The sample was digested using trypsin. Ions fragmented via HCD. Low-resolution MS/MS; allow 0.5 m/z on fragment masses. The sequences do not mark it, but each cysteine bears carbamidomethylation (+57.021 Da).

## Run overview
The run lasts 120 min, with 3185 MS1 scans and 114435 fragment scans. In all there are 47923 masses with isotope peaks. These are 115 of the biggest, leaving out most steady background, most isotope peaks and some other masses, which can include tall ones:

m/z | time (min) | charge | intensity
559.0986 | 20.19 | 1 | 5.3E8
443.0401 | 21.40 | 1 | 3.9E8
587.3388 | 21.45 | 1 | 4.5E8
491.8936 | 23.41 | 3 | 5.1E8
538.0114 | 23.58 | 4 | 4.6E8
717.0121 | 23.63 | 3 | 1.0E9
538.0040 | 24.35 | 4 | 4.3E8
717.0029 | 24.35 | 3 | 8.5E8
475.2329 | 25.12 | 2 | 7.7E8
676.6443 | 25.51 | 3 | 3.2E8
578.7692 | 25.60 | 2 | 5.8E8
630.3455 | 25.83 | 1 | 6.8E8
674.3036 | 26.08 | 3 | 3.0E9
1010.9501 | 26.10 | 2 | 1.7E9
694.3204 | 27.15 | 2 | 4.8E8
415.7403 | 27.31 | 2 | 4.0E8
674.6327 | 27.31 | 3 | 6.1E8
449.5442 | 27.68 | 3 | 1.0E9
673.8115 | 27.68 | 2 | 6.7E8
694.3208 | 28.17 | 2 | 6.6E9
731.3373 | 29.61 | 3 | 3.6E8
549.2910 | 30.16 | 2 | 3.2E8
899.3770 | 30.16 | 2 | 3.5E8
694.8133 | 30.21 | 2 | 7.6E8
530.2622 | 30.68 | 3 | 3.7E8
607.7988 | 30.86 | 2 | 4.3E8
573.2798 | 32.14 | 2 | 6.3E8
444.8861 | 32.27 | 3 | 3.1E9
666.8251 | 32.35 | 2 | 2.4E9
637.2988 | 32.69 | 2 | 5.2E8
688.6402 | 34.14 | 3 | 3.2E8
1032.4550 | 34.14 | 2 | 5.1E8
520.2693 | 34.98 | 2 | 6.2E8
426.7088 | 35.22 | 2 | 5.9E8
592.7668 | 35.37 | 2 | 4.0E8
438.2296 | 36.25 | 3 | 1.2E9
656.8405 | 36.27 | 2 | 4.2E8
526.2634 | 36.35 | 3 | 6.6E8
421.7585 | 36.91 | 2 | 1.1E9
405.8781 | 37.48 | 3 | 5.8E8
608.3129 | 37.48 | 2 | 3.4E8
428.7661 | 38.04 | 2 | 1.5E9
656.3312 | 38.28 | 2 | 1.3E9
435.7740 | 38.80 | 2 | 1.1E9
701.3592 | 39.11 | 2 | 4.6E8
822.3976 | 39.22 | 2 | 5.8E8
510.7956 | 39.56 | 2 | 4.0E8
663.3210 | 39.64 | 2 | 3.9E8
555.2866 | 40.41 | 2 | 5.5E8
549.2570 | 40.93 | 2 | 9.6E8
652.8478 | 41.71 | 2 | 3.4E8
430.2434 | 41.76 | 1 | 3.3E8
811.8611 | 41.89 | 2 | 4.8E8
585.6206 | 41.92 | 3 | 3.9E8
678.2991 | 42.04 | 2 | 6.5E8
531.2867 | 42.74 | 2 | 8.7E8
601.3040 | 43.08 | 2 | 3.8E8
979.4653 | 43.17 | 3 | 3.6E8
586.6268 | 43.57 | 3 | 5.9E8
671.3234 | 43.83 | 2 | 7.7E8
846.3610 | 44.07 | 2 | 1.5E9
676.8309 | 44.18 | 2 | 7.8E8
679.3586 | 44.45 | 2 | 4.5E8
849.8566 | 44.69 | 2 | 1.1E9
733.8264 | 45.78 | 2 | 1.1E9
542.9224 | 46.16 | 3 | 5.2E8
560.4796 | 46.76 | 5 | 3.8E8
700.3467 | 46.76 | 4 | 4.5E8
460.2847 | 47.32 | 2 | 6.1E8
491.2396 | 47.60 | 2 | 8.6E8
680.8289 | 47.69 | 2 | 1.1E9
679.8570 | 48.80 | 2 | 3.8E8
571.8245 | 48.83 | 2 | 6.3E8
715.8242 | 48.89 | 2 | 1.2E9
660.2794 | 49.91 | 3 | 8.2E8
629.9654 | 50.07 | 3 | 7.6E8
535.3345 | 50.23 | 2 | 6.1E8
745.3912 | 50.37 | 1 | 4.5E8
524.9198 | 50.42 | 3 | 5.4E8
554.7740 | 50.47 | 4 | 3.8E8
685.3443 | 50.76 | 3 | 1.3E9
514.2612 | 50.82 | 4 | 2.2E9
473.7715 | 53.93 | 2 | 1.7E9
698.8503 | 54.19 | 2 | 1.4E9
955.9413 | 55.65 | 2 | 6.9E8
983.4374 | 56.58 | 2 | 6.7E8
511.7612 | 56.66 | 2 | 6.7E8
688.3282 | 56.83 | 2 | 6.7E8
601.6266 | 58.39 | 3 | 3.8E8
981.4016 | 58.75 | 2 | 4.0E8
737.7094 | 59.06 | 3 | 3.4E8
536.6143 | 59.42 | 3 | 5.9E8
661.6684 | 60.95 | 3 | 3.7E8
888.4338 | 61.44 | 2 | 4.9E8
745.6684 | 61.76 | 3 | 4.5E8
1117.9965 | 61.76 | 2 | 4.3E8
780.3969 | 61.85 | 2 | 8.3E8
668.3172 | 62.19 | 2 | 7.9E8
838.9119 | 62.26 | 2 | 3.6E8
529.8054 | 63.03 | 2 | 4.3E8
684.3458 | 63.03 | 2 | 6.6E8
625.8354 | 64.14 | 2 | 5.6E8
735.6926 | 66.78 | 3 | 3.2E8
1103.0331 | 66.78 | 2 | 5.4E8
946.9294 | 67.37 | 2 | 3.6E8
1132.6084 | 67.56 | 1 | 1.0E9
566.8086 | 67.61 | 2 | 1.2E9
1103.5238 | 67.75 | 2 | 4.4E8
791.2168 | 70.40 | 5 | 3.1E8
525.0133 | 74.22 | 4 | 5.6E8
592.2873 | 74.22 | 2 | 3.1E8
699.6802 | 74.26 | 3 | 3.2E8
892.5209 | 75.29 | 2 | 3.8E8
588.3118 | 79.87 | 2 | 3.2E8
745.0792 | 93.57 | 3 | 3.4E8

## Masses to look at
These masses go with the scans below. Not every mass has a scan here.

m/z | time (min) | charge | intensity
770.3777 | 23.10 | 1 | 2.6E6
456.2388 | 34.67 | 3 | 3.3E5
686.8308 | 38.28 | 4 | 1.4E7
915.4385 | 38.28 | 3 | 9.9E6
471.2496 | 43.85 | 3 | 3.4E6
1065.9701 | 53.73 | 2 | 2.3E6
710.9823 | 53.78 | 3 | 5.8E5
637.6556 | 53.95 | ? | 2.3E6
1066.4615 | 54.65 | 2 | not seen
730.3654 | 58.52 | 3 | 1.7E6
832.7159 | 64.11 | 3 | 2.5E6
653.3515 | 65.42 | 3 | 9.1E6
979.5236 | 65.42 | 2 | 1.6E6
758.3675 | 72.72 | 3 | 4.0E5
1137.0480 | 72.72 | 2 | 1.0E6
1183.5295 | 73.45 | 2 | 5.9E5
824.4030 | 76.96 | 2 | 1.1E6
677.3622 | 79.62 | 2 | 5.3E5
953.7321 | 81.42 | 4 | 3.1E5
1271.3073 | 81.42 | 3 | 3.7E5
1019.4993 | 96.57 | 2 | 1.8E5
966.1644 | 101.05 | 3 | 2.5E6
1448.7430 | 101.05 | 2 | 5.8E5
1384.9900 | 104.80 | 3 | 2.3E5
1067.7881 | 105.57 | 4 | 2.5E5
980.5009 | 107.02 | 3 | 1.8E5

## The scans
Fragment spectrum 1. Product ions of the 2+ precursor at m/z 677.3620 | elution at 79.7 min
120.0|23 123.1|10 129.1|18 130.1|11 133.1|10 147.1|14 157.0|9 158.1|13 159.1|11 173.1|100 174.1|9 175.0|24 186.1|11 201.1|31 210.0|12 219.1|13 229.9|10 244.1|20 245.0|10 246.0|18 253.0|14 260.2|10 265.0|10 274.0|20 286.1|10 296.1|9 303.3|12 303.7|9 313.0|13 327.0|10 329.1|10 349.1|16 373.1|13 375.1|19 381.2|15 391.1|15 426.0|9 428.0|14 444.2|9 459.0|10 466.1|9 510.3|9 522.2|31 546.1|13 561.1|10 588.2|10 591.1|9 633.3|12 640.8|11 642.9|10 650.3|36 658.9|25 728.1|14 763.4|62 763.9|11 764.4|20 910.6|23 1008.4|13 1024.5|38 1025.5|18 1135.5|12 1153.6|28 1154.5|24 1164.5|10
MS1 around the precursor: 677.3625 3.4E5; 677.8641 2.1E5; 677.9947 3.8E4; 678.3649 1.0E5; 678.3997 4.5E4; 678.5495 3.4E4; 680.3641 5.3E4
Best hit: SLENFLQFSLR, confident
Assignments: 175.0: y1, 375.1: y3, 522.2: y4, 650.3: y5, 763.4: y6, 910.6: y7, 1024.5: y8, 1153.6: y9, 201.1: b2, 444.2: b4, 591.1: b5, 157.0: y1-18, 633.3: y5-17, 1135.5: y9-18, 426.0: b4-18, 173.1: a2, 120.0: imm F, 1025.5: y8 iso1, 1154.5: y9 iso1

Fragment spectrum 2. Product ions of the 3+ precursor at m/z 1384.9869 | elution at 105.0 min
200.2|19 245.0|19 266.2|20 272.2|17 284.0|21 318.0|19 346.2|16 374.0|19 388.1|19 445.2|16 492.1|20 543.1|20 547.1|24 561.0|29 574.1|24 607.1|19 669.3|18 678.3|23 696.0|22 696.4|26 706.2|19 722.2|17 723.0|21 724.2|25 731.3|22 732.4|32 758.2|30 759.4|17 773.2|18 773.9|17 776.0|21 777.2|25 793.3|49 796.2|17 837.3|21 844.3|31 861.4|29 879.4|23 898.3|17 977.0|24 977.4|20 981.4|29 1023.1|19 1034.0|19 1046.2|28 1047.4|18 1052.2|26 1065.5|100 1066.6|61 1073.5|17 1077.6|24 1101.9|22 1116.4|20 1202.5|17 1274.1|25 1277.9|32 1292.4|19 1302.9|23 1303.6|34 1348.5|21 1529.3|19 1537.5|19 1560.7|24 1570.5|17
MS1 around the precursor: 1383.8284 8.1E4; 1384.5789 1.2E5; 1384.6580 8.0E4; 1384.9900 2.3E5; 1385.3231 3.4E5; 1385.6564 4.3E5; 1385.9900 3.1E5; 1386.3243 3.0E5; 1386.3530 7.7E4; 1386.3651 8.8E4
Best hit: APFTNFDPSVLLPSCTDYWAYFGSLTHPPLHESVTW, probable
Assignments: 492.1: y4, 758.2: y6, 1065.5: y9, 1202.5: y10, 1303.6: y11, 1560.7: y14, 678.3: b6, 793.3: b7, 977.4: b9, 1066.6: y9 iso1

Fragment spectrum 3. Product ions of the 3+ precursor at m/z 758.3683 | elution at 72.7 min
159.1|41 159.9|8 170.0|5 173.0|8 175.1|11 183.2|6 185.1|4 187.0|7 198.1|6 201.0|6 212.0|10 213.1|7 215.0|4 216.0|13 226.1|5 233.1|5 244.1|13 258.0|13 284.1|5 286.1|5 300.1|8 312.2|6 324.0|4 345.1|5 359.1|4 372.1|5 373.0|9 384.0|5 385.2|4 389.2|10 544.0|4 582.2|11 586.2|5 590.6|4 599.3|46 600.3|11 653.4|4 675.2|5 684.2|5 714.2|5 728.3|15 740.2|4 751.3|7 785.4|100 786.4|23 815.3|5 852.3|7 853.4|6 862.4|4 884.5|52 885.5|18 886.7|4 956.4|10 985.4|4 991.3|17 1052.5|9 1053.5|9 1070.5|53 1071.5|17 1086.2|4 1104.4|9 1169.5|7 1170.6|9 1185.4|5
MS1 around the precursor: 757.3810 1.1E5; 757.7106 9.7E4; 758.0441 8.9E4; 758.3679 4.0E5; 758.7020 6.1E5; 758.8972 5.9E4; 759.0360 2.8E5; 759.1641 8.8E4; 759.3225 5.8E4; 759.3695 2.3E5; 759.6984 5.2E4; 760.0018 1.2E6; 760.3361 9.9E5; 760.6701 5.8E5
Best hit: NEEGGTGCGELVWVGEPITLR, confident
Assignments: 175.1: y1, 389.2: y3, 599.3: y5, 300.1: y5^2+, 728.3: y6, 785.4: y7, 884.5: y8, 1070.5: y9, 1169.5: y10, 244.1: b2, 373.0: b3, 862.4: b9, 991.3: b10, 1104.4: b11, 372.1: y3-17, 1052.5: y9-18, 226.1: b2-18, 1185.4: b12-18, 216.0: a2, 345.1: a3, 159.1: imm W, 600.3: y5 iso1, 786.4: y7 iso1, 885.5: y8 iso1, 1071.5: y9 iso1

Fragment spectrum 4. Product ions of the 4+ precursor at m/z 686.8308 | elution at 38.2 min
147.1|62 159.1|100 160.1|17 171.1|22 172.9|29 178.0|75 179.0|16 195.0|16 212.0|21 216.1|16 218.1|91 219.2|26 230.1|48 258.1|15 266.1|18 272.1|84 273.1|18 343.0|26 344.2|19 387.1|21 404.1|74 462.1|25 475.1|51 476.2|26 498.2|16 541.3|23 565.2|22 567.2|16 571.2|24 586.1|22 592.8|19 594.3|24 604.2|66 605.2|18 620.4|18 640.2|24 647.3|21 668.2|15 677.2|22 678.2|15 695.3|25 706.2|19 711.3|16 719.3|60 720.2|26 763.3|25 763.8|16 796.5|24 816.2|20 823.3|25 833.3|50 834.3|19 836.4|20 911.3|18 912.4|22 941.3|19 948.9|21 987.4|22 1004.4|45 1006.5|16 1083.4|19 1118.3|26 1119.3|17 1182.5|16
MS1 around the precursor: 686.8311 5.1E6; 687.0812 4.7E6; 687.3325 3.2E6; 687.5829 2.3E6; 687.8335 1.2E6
Best hit: GDVAFVKHQTVTQNTNGNNDEAWAK, confident
Assignments: 147.1: y1, 218.1: y2, 404.1: y3, 475.1: y4, 604.2: y5, 719.3: y6, 833.3: y7, 1004.4: y9, 1118.3: y10, 172.9: b2, 272.1: b3, 343.0: b4, 1083.4: b10, 1182.5: b11, 706.2: b13^2+, 763.3: b14^2+, 387.1: y3-17, 987.4: y9-17, 836.4: b8-18, 159.1: imm W, 605.2: y5 iso1, 720.2: y6 iso1, 834.3: y7 iso1, 1119.3: y10 iso1

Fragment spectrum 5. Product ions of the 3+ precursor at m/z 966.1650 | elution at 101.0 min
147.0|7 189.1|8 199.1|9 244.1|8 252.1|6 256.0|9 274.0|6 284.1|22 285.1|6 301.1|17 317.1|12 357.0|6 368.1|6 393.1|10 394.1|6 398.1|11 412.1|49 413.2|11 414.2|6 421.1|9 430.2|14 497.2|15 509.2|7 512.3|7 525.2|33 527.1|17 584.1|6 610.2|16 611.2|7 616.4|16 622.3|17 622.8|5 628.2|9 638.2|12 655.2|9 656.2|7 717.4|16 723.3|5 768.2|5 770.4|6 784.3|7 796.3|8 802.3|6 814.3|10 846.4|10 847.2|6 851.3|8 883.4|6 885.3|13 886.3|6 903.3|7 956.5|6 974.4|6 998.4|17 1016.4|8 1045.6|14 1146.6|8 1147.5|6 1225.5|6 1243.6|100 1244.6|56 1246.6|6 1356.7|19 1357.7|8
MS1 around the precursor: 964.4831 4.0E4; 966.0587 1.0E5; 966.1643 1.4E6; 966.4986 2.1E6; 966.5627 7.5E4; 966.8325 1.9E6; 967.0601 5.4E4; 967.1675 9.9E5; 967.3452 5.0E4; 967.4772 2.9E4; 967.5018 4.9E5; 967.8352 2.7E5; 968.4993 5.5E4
Best hit: DTGFYAFTLPADQIIPTAQETWLGLK, confident
Assignments: 147.0: y1, 317.1: y3, 430.2: y4, 616.4: y5, 717.4: y6, 846.4: y7, 974.4: y8, 1045.6: y9, 1146.6: y10, 1243.6: y11, 622.3: y11^2+, 1356.7: y12, 274.0: b3, 421.1: b4, 584.1: b5, 655.2: b6, 802.3: b7, 903.3: b8, 1016.4: b9, 412.1: y4-18, 956.5: y8-18, 199.1: b2-18, 256.0: b3-18, 638.2: b6-17, 784.3: b7-18, 885.3: b8-18, 998.4: b9-18, 189.1: a2, 393.1: a4, 413.2: y4-18 iso1, 847.2: y7 iso1, 886.3: b8-18 iso1, 1147.5: y10 iso1, 1244.6: y11 iso1, 1357.7: y12 iso1

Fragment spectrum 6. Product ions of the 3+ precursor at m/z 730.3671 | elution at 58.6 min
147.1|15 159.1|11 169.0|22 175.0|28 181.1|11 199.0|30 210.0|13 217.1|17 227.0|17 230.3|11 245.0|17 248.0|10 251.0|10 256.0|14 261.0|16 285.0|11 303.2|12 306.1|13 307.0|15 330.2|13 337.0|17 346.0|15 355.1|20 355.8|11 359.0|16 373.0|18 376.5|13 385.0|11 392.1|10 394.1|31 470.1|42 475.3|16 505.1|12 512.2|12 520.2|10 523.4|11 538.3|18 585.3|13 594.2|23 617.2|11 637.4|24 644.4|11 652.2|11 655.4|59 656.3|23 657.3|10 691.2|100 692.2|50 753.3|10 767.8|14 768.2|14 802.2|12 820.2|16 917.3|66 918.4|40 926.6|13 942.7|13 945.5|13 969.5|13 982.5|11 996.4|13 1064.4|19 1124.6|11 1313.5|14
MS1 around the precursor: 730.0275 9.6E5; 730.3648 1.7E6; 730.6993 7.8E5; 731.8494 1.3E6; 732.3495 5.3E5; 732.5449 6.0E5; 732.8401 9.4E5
Best hit: KTAPASVPPFQFPEPAESCK picked at isotope +1, confident
Assignments: 147.1: y1, 307.0: y2, 394.1: y3, 594.2: y5, 691.2: y6, 346.0: y6^2+, 820.2: y7, 917.3: y8, 1064.4: y9, 767.8: y13^2+, 655.4: b7, 376.5: b8^2+, 996.4: b10, 1124.6: b11, 505.1: y4-18, 637.4: b7-18, 656.3: b7 iso1, 692.2: y6 iso1, 918.4: y8 iso1

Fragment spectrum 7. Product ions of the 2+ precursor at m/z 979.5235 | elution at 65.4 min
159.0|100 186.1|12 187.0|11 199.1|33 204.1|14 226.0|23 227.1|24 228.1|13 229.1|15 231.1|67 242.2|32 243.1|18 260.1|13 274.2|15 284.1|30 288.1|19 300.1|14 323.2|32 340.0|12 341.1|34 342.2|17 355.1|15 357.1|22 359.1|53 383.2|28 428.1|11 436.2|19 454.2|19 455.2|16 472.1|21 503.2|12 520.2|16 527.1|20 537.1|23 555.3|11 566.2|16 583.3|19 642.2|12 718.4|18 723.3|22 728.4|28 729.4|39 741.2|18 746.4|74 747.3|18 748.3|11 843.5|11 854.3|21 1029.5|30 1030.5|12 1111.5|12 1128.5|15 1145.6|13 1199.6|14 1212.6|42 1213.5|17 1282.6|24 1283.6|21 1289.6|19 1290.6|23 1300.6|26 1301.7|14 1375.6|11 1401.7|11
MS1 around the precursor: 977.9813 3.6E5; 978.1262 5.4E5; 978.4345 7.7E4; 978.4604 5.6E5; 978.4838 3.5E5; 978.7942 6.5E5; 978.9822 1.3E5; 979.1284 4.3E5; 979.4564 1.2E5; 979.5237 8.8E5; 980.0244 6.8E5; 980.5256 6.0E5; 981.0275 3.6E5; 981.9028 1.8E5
Best hit: LLNNKYPDAVATWLKPD, confident
Assignments: 231.1: y2, 359.1: y3, 472.1: y4, 1212.6: y11, 1375.6: y12, 227.1: b2, 341.1: b3, 583.3: b5, 746.4: b6, 843.5: b7, 1029.5: b9, 1128.5: b10, 1199.6: b11, 1300.6: b12, 323.2: b3-18, 566.2: b5-17, 728.4: b6-18, 729.4: b6-17, 1111.5: b10-17, 1282.6: b12-18, 199.1: a2, 555.3: a5, 718.4: a6, 159.0: imm W, 747.3: b6 iso1, 1030.5: b9 iso1, 1213.5: y11 iso1, 1301.7: b12 iso1

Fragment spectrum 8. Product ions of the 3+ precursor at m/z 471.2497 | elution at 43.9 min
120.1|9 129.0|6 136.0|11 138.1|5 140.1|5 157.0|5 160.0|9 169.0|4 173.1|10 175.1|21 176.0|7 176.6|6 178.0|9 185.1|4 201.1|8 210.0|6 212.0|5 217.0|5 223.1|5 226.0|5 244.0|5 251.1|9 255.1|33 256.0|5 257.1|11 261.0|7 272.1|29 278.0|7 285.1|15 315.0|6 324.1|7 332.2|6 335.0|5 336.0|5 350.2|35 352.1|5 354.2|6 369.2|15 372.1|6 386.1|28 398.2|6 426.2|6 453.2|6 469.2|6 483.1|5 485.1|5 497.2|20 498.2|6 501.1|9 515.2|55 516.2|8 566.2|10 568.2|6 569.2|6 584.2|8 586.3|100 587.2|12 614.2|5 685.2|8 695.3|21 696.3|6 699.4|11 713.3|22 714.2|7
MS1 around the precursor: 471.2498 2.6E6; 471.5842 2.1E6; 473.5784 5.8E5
Best hit: VLHFSEIAENPR, confident
Assignments: 175.1: y1, 272.1: y2, 386.1: y3, 515.2: y4, 586.3: y5, 699.4: y6, 497.2: b4, 584.2: b5, 713.3: b6, 255.1: y2-17, 369.2: y3-17, 332.2: b3-18, 566.2: b5-18, 695.3: b6-18, 185.1: a2, 350.2: b3 or y6^2+, 120.1: imm F, 516.2: y4 iso1, 587.2: y5 iso1, 696.3: b6-18 iso1, 714.2: b6 iso1

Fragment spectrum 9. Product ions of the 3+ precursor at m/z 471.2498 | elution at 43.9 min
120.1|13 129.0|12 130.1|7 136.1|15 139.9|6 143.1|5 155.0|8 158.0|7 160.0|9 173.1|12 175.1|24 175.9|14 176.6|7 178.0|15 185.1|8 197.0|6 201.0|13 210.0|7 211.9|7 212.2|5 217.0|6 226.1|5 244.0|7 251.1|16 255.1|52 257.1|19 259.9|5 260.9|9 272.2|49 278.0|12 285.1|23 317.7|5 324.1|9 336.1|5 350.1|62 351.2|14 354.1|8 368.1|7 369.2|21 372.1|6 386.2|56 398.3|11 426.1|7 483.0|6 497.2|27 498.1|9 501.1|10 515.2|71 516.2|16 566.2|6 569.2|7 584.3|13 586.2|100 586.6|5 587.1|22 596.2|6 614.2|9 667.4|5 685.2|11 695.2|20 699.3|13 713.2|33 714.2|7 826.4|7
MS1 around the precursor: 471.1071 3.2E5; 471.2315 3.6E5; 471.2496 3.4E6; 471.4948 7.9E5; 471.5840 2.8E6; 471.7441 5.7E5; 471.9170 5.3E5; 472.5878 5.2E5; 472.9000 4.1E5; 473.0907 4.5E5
Same precursor as scan 8 and at about the same time. The peaks in common include scan 8's b5, b6, y1, y2, y3, y4, y5 and y6.
Best hit: VLHFSEIAENPR, confident
Assignments: 175.1: y1, 272.2: y2, 386.2: y3, 515.2: y4, 586.2: y5, 699.3: y6, 497.2: b4, 584.3: b5, 713.2: b6, 826.4: b7, 158.0: y1-17, 255.1: y2-17, 369.2: y3-17, 569.2: y5-17, 566.2: b5-18, 185.1: a2, 350.1: y6^2+ or b3, 120.1: imm F, 498.1: b4 iso1, 516.2: y4 iso1, 714.2: b6 iso1

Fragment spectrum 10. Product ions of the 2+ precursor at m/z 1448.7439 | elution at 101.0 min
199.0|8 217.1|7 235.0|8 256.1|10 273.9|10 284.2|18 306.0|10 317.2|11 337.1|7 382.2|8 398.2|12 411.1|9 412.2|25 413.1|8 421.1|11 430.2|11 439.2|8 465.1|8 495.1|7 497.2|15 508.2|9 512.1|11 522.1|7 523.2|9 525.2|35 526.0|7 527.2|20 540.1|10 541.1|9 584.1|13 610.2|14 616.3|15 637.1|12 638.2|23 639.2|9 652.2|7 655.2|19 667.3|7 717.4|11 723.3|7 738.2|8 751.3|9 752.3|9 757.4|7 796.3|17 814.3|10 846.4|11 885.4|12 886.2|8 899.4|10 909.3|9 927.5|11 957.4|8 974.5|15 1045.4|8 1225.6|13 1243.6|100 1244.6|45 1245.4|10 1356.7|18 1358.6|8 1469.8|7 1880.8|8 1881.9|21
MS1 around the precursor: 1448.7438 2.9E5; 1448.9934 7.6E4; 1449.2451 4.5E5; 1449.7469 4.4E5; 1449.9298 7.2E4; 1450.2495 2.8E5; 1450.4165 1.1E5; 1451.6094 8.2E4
The same neutral mass as scan 5, in a different charge state and at about the same time. The peaks in common include that scan's y4, y5, y6, y7, y8, y9, y11 and y12.
Best hit: DTGFYAFTLPADQIIPTAQETWLGLK, confident
Assignments: 317.2: y3, 430.2: y4, 616.3: y5, 717.4: y6, 846.4: y7, 974.5: y8, 1045.4: y9, 1243.6: y11, 1356.7: y12, 1469.8: y13, 1880.8: y17, 217.1: b2, 273.9: b3, 421.1: b4, 584.1: b5, 655.2: b6, 412.2: y4-18, 957.4: y8-17, 1225.6: y11-18, 199.0: b2-18, 256.1: b3-18, 637.1: b6-18, 885.4: b8-18, 413.1: y4-18 iso1, 886.2: b8-18 iso1, 1244.6: y11 iso1

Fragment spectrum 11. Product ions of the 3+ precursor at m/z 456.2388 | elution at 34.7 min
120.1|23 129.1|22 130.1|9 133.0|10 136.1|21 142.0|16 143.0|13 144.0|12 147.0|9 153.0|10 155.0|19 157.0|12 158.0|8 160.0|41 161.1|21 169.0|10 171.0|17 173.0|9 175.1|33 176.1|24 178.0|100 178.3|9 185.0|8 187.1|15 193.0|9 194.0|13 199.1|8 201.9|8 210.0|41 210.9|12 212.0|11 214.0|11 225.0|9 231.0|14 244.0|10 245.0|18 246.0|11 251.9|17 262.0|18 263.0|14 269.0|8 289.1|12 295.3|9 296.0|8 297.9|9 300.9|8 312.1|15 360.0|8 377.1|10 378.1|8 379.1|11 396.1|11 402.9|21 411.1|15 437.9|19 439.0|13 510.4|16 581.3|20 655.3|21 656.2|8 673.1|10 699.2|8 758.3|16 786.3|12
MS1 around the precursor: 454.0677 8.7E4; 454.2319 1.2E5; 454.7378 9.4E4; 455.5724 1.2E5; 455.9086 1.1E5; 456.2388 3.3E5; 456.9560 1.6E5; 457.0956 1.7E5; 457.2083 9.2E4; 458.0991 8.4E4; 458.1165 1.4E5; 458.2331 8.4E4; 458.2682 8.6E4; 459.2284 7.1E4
Best hit: [+43.0058]-CRDPTLAVVHR, likely
Assignments: 175.1: y1, 312.1: y2, 411.1: y3, 510.4: y4, 581.3: y5, 360.0: b2, 786.3: b6

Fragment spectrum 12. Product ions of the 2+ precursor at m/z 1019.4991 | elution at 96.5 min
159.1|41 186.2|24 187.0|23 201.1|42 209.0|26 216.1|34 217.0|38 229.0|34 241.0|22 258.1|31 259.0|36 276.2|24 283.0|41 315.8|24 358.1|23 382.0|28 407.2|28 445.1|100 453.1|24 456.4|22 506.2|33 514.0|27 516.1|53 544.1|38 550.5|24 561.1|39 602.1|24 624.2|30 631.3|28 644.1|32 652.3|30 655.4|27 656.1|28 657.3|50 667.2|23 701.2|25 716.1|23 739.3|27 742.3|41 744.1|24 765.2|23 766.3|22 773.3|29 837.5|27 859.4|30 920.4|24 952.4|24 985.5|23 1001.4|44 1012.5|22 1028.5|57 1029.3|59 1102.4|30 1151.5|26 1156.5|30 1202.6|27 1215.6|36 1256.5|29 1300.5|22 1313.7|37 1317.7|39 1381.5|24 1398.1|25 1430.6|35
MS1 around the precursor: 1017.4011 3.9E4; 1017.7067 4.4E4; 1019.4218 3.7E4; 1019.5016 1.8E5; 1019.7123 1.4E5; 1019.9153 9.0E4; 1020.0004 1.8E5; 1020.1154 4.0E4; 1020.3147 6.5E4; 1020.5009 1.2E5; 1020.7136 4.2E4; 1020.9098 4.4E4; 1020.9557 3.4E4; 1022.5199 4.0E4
Best hit: DAEEVISQTIDTITDM[+15.9949]IK, confident
Assignments: 407.2: y3, 837.5: y7, 952.4: y8, 1381.5: y12, 315.8: b3, 445.1: b4, 544.1: b5, 657.3: b6, 744.1: b7, 159.1: a2

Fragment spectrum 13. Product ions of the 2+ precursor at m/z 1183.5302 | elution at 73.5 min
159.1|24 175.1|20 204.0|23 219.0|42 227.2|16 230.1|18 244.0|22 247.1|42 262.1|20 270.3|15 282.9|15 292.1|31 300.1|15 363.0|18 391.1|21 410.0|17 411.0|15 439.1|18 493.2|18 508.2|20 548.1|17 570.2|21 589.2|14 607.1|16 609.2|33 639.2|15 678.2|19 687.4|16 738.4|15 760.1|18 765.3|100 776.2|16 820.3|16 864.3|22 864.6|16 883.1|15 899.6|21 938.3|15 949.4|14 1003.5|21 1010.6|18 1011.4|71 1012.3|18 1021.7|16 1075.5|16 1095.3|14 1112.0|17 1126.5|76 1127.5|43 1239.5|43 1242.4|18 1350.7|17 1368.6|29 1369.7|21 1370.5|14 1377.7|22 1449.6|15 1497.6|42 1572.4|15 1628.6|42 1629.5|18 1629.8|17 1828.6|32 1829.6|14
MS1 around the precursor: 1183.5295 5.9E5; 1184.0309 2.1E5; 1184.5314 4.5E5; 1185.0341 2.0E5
Best hit: VFYQAEMEELDFVSASEESR, confident
Assignments: 175.1: y1, 262.1: y2, 391.1: y3, 607.1: y5, 678.2: y6, 765.3: y7, 864.3: y8, 1011.4: y9, 1126.5: y10, 1239.5: y11, 1368.6: y12, 1497.6: y13, 1628.6: y14, 1828.6: y16, 247.1: b2, 410.0: b3, 609.2: b5, 738.4: b6, 244.0: y2-18, 589.2: y5-18, 219.0: a2, 1012.3: y9 iso1, 1369.7: y12 iso1, 1629.5: y14 iso1, 1829.6: y16 iso1

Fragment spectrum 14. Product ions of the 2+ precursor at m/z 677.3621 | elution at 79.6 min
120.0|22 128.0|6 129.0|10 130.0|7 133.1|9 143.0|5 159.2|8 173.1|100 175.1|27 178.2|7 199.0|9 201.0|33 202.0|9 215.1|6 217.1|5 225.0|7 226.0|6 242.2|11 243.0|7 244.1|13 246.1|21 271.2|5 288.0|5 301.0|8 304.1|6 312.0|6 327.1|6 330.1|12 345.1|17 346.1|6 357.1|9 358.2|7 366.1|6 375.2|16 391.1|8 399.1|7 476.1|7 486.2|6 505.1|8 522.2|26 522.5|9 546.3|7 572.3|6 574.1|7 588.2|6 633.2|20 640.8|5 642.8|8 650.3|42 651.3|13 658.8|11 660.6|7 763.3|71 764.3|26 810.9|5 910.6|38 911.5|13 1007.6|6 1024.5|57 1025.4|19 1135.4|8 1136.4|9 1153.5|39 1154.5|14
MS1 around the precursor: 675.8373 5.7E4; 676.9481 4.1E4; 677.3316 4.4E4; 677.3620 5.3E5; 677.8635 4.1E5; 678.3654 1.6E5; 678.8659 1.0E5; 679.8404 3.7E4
The same precursor as scan 1 and at about the same time. Shared peaks include scan 1's y1, y3, y4, y5, y6, y7, y8 and y9.
Best hit: SLENFLQFSLR, confident
Assignments: 175.1: y1, 288.0: y2, 375.2: y3, 522.2: y4, 650.3: y5, 763.3: y6, 910.6: y7, 1024.5: y8, 1153.5: y9, 201.0: b2, 330.1: b3, 271.2: y2-17, 357.1: y3-18, 633.2: y5-17, 1135.4: y9-18, 312.0: b3-18, 173.1: a2, 120.0: imm F, 651.3: y5 iso1, 764.3: y6 iso1, 911.5: y7 iso1, 1025.4: y8 iso1, 1154.5: y9 iso1

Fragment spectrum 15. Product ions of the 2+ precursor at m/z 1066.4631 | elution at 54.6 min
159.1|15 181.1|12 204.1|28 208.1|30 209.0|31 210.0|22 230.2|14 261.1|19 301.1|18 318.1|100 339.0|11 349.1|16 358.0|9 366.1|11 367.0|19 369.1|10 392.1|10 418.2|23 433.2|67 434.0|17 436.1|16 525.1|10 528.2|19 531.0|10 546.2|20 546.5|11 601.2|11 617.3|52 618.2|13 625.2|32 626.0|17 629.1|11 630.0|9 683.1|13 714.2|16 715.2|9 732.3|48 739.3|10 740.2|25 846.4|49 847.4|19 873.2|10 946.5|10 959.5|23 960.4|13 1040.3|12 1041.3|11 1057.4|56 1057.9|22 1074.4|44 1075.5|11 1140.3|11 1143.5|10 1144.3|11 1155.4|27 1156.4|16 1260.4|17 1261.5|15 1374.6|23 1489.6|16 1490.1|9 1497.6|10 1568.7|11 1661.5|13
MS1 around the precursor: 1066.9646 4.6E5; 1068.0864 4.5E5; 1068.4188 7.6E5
Best hit: QPGTSGN[+0.9840]DNWDLNDALDGGGK, probable
Assignments: 204.1: y2, 261.1: y3, 318.1: y4, 433.2: y5, 546.2: y6, 617.3: y7, 732.3: y8, 846.4: y9, 959.5: y10, 1074.4: y11, 1260.4: y12, 1374.6: y13, 1489.6: y14, 528.2: b6, 301.1: y4-17, 714.2: y8-18, 208.1: b2-18, 209.0: b2-17, 366.1: b4-18, 367.0: b4-17, 625.2: b7-18, 740.2: b8-18, 1040.3: b10-18, 1155.4: b11-18, 1497.6: b14-18, 1568.7: b15-18, 1057.4: precursor-18^2+, 159.1: imm W, 434.0: y5 iso1, 618.2: y7 iso1, 626.0: b7-18 iso1, 715.2: y8-18 iso1, 847.4: y9 iso1, 960.4: y10 iso1, 1075.5: y11 iso1, 1261.5: y12 iso1

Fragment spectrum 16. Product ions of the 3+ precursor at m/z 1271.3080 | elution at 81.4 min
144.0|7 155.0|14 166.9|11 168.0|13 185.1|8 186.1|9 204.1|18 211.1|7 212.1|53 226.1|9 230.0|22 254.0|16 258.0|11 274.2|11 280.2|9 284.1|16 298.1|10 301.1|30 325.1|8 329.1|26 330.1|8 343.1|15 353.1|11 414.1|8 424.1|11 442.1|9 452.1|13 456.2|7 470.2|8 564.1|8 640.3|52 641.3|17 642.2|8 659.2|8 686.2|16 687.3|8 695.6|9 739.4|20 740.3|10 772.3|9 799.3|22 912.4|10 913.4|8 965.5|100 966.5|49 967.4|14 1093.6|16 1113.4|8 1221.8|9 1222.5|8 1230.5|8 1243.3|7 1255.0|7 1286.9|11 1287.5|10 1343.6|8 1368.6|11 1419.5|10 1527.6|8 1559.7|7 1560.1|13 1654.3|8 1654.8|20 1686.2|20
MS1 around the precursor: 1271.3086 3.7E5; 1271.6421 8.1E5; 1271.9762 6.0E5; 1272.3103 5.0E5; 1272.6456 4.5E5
Best hit: ASAVLPGVSESEILSNEVFQEAGEM[+15.9949]KQPEVPSPLAR, probable
Assignments: 456.2: y4, 640.3: y6, 739.4: y7, 965.5: y9, 1093.6: y10, 1368.6: y12, 1230.5: y22^2+, 1343.6: y24^2+, 1559.7: y28^2+, 1686.2: y31^2+, 230.0: b3, 329.1: b4, 442.1: b5, 564.1: b12^2+, 212.1: b3-18, 424.1: b5-18, 301.1: a4, 414.1: a5, 1222.5: b24^2+ or b13-18, 1286.9: y23^2+ or b25-18^2+, 641.3: y6 iso1, 740.3: y7 iso1, 966.5: y9 iso1

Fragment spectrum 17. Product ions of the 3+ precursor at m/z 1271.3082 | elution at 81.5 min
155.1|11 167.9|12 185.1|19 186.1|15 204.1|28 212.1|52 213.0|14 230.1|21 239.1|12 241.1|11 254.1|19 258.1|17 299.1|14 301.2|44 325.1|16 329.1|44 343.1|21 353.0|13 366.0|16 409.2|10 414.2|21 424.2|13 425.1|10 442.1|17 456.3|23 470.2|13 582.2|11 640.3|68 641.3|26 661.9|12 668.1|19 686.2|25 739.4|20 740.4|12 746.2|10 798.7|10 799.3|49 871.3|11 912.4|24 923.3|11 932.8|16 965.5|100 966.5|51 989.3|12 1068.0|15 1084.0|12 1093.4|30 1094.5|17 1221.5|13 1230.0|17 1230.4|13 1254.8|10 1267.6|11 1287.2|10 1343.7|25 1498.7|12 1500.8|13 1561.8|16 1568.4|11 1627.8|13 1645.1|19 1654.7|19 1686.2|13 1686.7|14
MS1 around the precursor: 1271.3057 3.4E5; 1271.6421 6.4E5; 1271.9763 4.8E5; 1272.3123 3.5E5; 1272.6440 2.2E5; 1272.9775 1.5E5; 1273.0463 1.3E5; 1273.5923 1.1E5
The same precursor as scan 16 and at about the same time. Shared peaks include scan 16's b4, b5, y4, y6, y7, y9, y10 and y31^2+.
Best hit: ASAVLPGVSESEILSNEVFQEAGEM[+15.9949]KQPEVPSPLAR, probable
Assignments: 456.3: y4, 640.3: y6, 739.4: y7, 965.5: y9, 1093.4: y10, 1230.0: y22^2+, 1686.2: y31^2+, 230.1: b3, 329.1: b4, 442.1: b5, 212.1: b3-18, 424.2: b5-18, 301.2: a4, 414.2: a5, 641.3: y6 iso1, 740.4: y7 iso1, 966.5: y9 iso1, 1094.5: y10 iso1

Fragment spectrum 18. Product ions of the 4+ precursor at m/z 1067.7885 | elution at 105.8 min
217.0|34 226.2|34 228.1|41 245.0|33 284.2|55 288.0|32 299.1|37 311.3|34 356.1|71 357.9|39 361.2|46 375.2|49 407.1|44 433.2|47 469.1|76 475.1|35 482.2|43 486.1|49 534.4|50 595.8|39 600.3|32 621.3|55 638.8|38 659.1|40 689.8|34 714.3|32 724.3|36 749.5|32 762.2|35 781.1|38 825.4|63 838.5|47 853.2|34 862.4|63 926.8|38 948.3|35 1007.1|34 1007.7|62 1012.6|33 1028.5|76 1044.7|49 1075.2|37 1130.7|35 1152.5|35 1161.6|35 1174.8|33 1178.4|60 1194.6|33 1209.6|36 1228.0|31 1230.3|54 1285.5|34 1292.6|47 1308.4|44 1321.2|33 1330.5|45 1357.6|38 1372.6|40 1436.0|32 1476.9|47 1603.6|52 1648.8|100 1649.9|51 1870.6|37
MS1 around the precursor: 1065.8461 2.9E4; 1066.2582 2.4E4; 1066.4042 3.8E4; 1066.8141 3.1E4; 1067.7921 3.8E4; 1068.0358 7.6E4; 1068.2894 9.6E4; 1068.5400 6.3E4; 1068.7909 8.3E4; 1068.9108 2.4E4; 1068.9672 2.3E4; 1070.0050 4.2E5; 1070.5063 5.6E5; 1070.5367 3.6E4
Best hit: [+43.0058]-WDHAEGNPRQYKLFYAPAAGGPEELVPIPGNTNYAILR, unlikely
Assignments: 288.0: y2, 749.5: y6, 1372.6: y26^2+, 1012.6: y28^3+, 482.2: b3, 853.2: b7

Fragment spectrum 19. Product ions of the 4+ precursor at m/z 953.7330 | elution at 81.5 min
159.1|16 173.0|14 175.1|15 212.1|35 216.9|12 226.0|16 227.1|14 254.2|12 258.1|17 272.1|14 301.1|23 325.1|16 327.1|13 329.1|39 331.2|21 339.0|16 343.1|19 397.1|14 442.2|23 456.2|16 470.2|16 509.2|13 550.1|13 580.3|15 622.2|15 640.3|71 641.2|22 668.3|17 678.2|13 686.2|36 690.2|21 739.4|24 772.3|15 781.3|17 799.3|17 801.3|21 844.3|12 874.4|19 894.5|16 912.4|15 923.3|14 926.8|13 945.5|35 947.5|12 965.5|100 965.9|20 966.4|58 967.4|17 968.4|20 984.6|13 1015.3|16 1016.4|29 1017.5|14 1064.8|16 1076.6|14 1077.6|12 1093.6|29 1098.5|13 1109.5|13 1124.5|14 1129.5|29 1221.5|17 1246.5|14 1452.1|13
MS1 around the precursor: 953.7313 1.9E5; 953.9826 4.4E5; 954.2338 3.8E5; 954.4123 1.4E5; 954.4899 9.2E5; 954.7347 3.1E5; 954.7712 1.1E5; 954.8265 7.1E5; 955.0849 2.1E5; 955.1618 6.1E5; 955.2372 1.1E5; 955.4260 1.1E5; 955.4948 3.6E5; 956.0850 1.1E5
Same neutral mass as scan 17, at another charge and at about the same time. The peaks in common include that scan's b4, b5, y4, y6, y7, y9 and y10.
Best hit: ASAVLPGVSESEILSNEVFQEAGEM[+15.9949]KQPEVPSPLAR, probable
Assignments: 175.1: y1, 456.2: y4, 272.1: y5^2+, 640.3: y6, 739.4: y7, 965.5: y9, 1093.6: y10, 1015.3: y18^2+, 1124.5: y31^3+, 159.1: b2, 329.1: b4, 442.2: b5, 965.9: b19^2+, 947.5: y9-18, 212.1: b3-18, 1109.5: b12-18, 301.1: a4, 1129.5: y20^2+ or b22^2+, 641.2: y6 iso1

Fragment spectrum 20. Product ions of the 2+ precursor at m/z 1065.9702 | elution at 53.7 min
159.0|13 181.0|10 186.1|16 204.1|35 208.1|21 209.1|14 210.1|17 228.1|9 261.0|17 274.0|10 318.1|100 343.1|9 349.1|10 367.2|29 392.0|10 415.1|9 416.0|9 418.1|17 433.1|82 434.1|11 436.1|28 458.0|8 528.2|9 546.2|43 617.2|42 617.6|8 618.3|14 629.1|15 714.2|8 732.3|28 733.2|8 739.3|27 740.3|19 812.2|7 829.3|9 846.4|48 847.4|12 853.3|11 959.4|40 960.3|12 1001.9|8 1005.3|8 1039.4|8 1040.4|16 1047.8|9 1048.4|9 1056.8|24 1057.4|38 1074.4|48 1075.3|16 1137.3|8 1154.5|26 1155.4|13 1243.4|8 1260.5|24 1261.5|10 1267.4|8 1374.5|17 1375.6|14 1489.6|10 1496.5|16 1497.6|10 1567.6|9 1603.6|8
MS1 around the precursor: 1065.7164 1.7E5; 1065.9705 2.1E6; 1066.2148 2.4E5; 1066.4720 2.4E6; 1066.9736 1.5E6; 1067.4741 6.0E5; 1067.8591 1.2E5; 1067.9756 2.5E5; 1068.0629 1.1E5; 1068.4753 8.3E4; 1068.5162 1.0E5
Relative to scan 15, this peptide measures about 0.99 Da lighter. Recurring here: scan 15's y7, y8, y9, y10, y11, y12, y13 and y14.
Best hit: QPGTSGNDNWDLNDALDGGGK, confident
Assignments: 204.1: y2, 261.0: y3, 318.1: y4, 433.1: y5, 546.2: y6, 617.2: y7, 732.3: y8, 846.4: y9, 959.4: y10, 1074.4: y11, 1260.5: y12, 1374.5: y13, 1489.6: y14, 1603.6: y15, 1001.9: y20^2+, 528.2: b6, 186.1: y2-18, 415.1: y5-18, 416.0: y5-17, 714.2: y8-18, 829.3: y9-17, 208.1: b2-18, 367.2: b4-17, 739.3: b8-18, 853.3: b9-18, 1039.4: b10-18, 1040.4: b10-17, 1154.5: b11-18, 1267.4: b12-18, 1496.5: b14-18, 1567.6: b15-18, 1056.8: precursor-18^2+, 159.0: imm W, 434.1: y5 iso1, 733.2: y8 iso1, 847.4: y9 iso1, 960.3: y10 iso1, 1075.3: y11 iso1, 1155.4: b11-18 iso1, 1261.5: y12 iso1, 1375.6: y13 iso1, 1497.6: b14-18 iso1

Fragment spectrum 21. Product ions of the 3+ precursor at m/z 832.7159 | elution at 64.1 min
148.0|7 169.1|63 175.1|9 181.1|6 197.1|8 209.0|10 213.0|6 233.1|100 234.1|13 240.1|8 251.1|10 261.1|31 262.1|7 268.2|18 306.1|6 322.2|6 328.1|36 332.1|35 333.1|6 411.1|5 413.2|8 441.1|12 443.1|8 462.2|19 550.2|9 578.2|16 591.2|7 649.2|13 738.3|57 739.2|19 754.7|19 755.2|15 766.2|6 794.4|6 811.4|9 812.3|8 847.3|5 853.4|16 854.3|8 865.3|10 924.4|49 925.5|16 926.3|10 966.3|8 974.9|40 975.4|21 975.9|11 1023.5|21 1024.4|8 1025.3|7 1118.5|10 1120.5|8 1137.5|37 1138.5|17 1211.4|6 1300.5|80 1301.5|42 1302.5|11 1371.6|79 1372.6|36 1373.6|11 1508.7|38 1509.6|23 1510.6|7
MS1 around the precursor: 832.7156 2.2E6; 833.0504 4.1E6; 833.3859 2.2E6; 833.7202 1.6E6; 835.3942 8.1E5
Best hit: M[+15.9949]IATDPDDIHAYNVADFESLSR, confident
Assignments: 175.1: y1, 462.2: y4, 591.2: y5, 738.3: y6, 853.4: y7, 924.4: y8, 1023.5: y9, 1137.5: y10, 1300.5: y11, 1371.6: y12, 1508.7: y13, 754.7: y13^2+, 811.4: y14^2+, 974.9: y17^2+, 261.1: b2, 332.1: b3, 1120.5: y10-17, 233.1: a2, 847.3: a8, 1118.5: y20^2+ or b20^2+, 739.2: y6 iso1, 854.3: y7 iso1, 925.5: y8 iso1, 1024.4: y9 iso1, 1138.5: y10 iso1, 1301.5: y11 iso1, 1372.6: y12 iso1, 1509.6: y13 iso1

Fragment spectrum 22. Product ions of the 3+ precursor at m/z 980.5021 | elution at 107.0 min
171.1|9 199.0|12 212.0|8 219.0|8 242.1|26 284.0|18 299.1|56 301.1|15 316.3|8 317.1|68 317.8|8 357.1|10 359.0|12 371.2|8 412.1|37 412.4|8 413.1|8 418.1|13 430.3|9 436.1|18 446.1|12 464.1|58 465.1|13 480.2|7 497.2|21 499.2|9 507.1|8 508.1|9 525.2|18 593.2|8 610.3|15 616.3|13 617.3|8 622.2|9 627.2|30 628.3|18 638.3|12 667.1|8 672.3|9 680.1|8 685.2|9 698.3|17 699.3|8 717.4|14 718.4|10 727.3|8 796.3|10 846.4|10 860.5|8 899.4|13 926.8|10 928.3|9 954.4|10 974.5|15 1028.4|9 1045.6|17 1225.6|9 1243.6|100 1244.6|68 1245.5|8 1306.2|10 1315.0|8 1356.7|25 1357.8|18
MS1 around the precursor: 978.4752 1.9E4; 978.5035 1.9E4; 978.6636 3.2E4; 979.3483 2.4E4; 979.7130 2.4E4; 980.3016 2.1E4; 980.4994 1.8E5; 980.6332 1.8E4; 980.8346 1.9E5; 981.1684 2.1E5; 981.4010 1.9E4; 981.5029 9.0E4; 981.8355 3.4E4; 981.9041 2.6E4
Best hit: [+43.0058]-DTGFYAFTLPADQIIPTAQETWLGLK, unlikely
Assignments: 430.3: y4, 616.3: y5, 717.4: y6, 846.4: y7, 974.5: y8, 1045.6: y9, 1243.6: y11, 1356.7: y12, 464.1: b4, 627.2: b5, 698.3: b6, 1225.6: y11-18, 299.1: b3-18, 446.1: b4-18, 680.1: b6-18, 928.3: b8-18, 242.1: y2-18 or b2-18, 317.1: b3 or y3, 465.1: b4 iso1, 699.3: b6 iso1, 1244.6: y11 iso1, 1357.8: y12 iso1

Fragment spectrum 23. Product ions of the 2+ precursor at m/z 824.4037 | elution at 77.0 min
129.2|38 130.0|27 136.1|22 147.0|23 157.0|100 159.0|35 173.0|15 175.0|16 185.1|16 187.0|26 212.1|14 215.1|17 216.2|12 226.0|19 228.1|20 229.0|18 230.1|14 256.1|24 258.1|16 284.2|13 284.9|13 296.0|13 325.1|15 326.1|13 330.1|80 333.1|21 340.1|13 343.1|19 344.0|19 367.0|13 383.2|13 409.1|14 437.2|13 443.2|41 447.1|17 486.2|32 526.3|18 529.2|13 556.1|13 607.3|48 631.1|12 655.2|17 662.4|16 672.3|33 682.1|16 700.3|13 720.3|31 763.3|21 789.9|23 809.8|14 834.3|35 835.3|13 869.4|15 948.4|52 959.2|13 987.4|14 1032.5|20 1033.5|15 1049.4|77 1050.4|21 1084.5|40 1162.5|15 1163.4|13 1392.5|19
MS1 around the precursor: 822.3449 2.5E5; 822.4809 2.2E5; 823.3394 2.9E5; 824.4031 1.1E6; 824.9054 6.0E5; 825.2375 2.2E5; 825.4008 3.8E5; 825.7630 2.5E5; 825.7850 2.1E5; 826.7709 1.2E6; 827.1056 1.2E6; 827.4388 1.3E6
Best hit: [+43.0058]-IVDDLTNNLCNSVK, probable
Assignments: 147.0: y1, 333.1: y3, 447.1: y4, 607.3: y5, 720.3: y6, 834.3: y7, 948.4: y8, 1049.4: y9, 1162.5: y10, 1392.5: y12, 157.0: b1, 256.1: b2, 486.2: b4, 700.3: b6, 343.1: a3, 672.3: a6, 129.2: a1 or y1-18, 228.1: a2 or y2-18, 835.3: y7 iso1, 1050.4: y9 iso1, 1163.4: y10 iso1

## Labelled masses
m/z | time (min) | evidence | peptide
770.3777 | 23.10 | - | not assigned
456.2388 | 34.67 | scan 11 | [+43.0058]-CRDPTLAVVHR (uncertain)
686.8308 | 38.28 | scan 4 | GDVAFVKHQTVTQNTNGNNDEAWAK
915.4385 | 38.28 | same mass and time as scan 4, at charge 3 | GDVAFVKHQTVTQNTNGNNDEAWAK
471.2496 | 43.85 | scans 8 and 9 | VLHFSEIAENPR
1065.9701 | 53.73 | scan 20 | QPGTSGNDNWDLNDALDGGGK
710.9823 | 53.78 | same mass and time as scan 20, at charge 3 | QPGTSGNDNWDLNDALDGGGK
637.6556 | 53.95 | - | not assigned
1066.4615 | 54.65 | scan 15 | QPGTSGN[+0.9840]DNWDLNDALDGGGK
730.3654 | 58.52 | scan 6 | KTAPASVPPFQFPEPAESCK picked at isotope +1
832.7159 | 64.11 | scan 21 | M[+15.9949]IATDPDDIHAYNVADFESLSR
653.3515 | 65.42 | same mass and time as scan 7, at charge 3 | LLNNKYPDAVATWLKPD
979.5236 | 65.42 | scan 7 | LLNNKYPDAVATWLKPD
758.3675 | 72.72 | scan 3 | NEEGGTGCGELVWVGEPITLR
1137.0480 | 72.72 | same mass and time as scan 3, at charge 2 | NEEGGTGCGELVWVGEPITLR
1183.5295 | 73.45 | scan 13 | VFYQAEMEELDFVSASEESR
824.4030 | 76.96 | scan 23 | [+43.0058]-IVDDLTNNLCNSVK
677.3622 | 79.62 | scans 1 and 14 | SLENFLQFSLR
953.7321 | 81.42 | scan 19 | ASAVLPGVSESEILSNEVFQEAGEM[+15.9949]KQPEVPSPLAR
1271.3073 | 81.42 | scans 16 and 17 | ASAVLPGVSESEILSNEVFQEAGEM[+15.9949]KQPEVPSPLAR
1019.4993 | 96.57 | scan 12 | DAEEVISQTIDTITDM[+15.9949]IK
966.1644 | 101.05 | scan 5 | DTGFYAFTLPADQIIPTAQETWLGLK
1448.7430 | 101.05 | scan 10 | DTGFYAFTLPADQIIPTAQETWLGLK
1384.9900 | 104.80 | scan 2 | APFTNFDPSVLLPSCTDYWAYFGSLTHPPLHESVTW
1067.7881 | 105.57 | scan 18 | [+43.0058]-WDHAEGNPRQYKLFYAPAAGGPEELVPIPGNTNYAILR (only a guess)
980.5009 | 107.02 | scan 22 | [+43.0058]-DTGFYAFTLPADQIIPTAQETWLGLK (only a guess)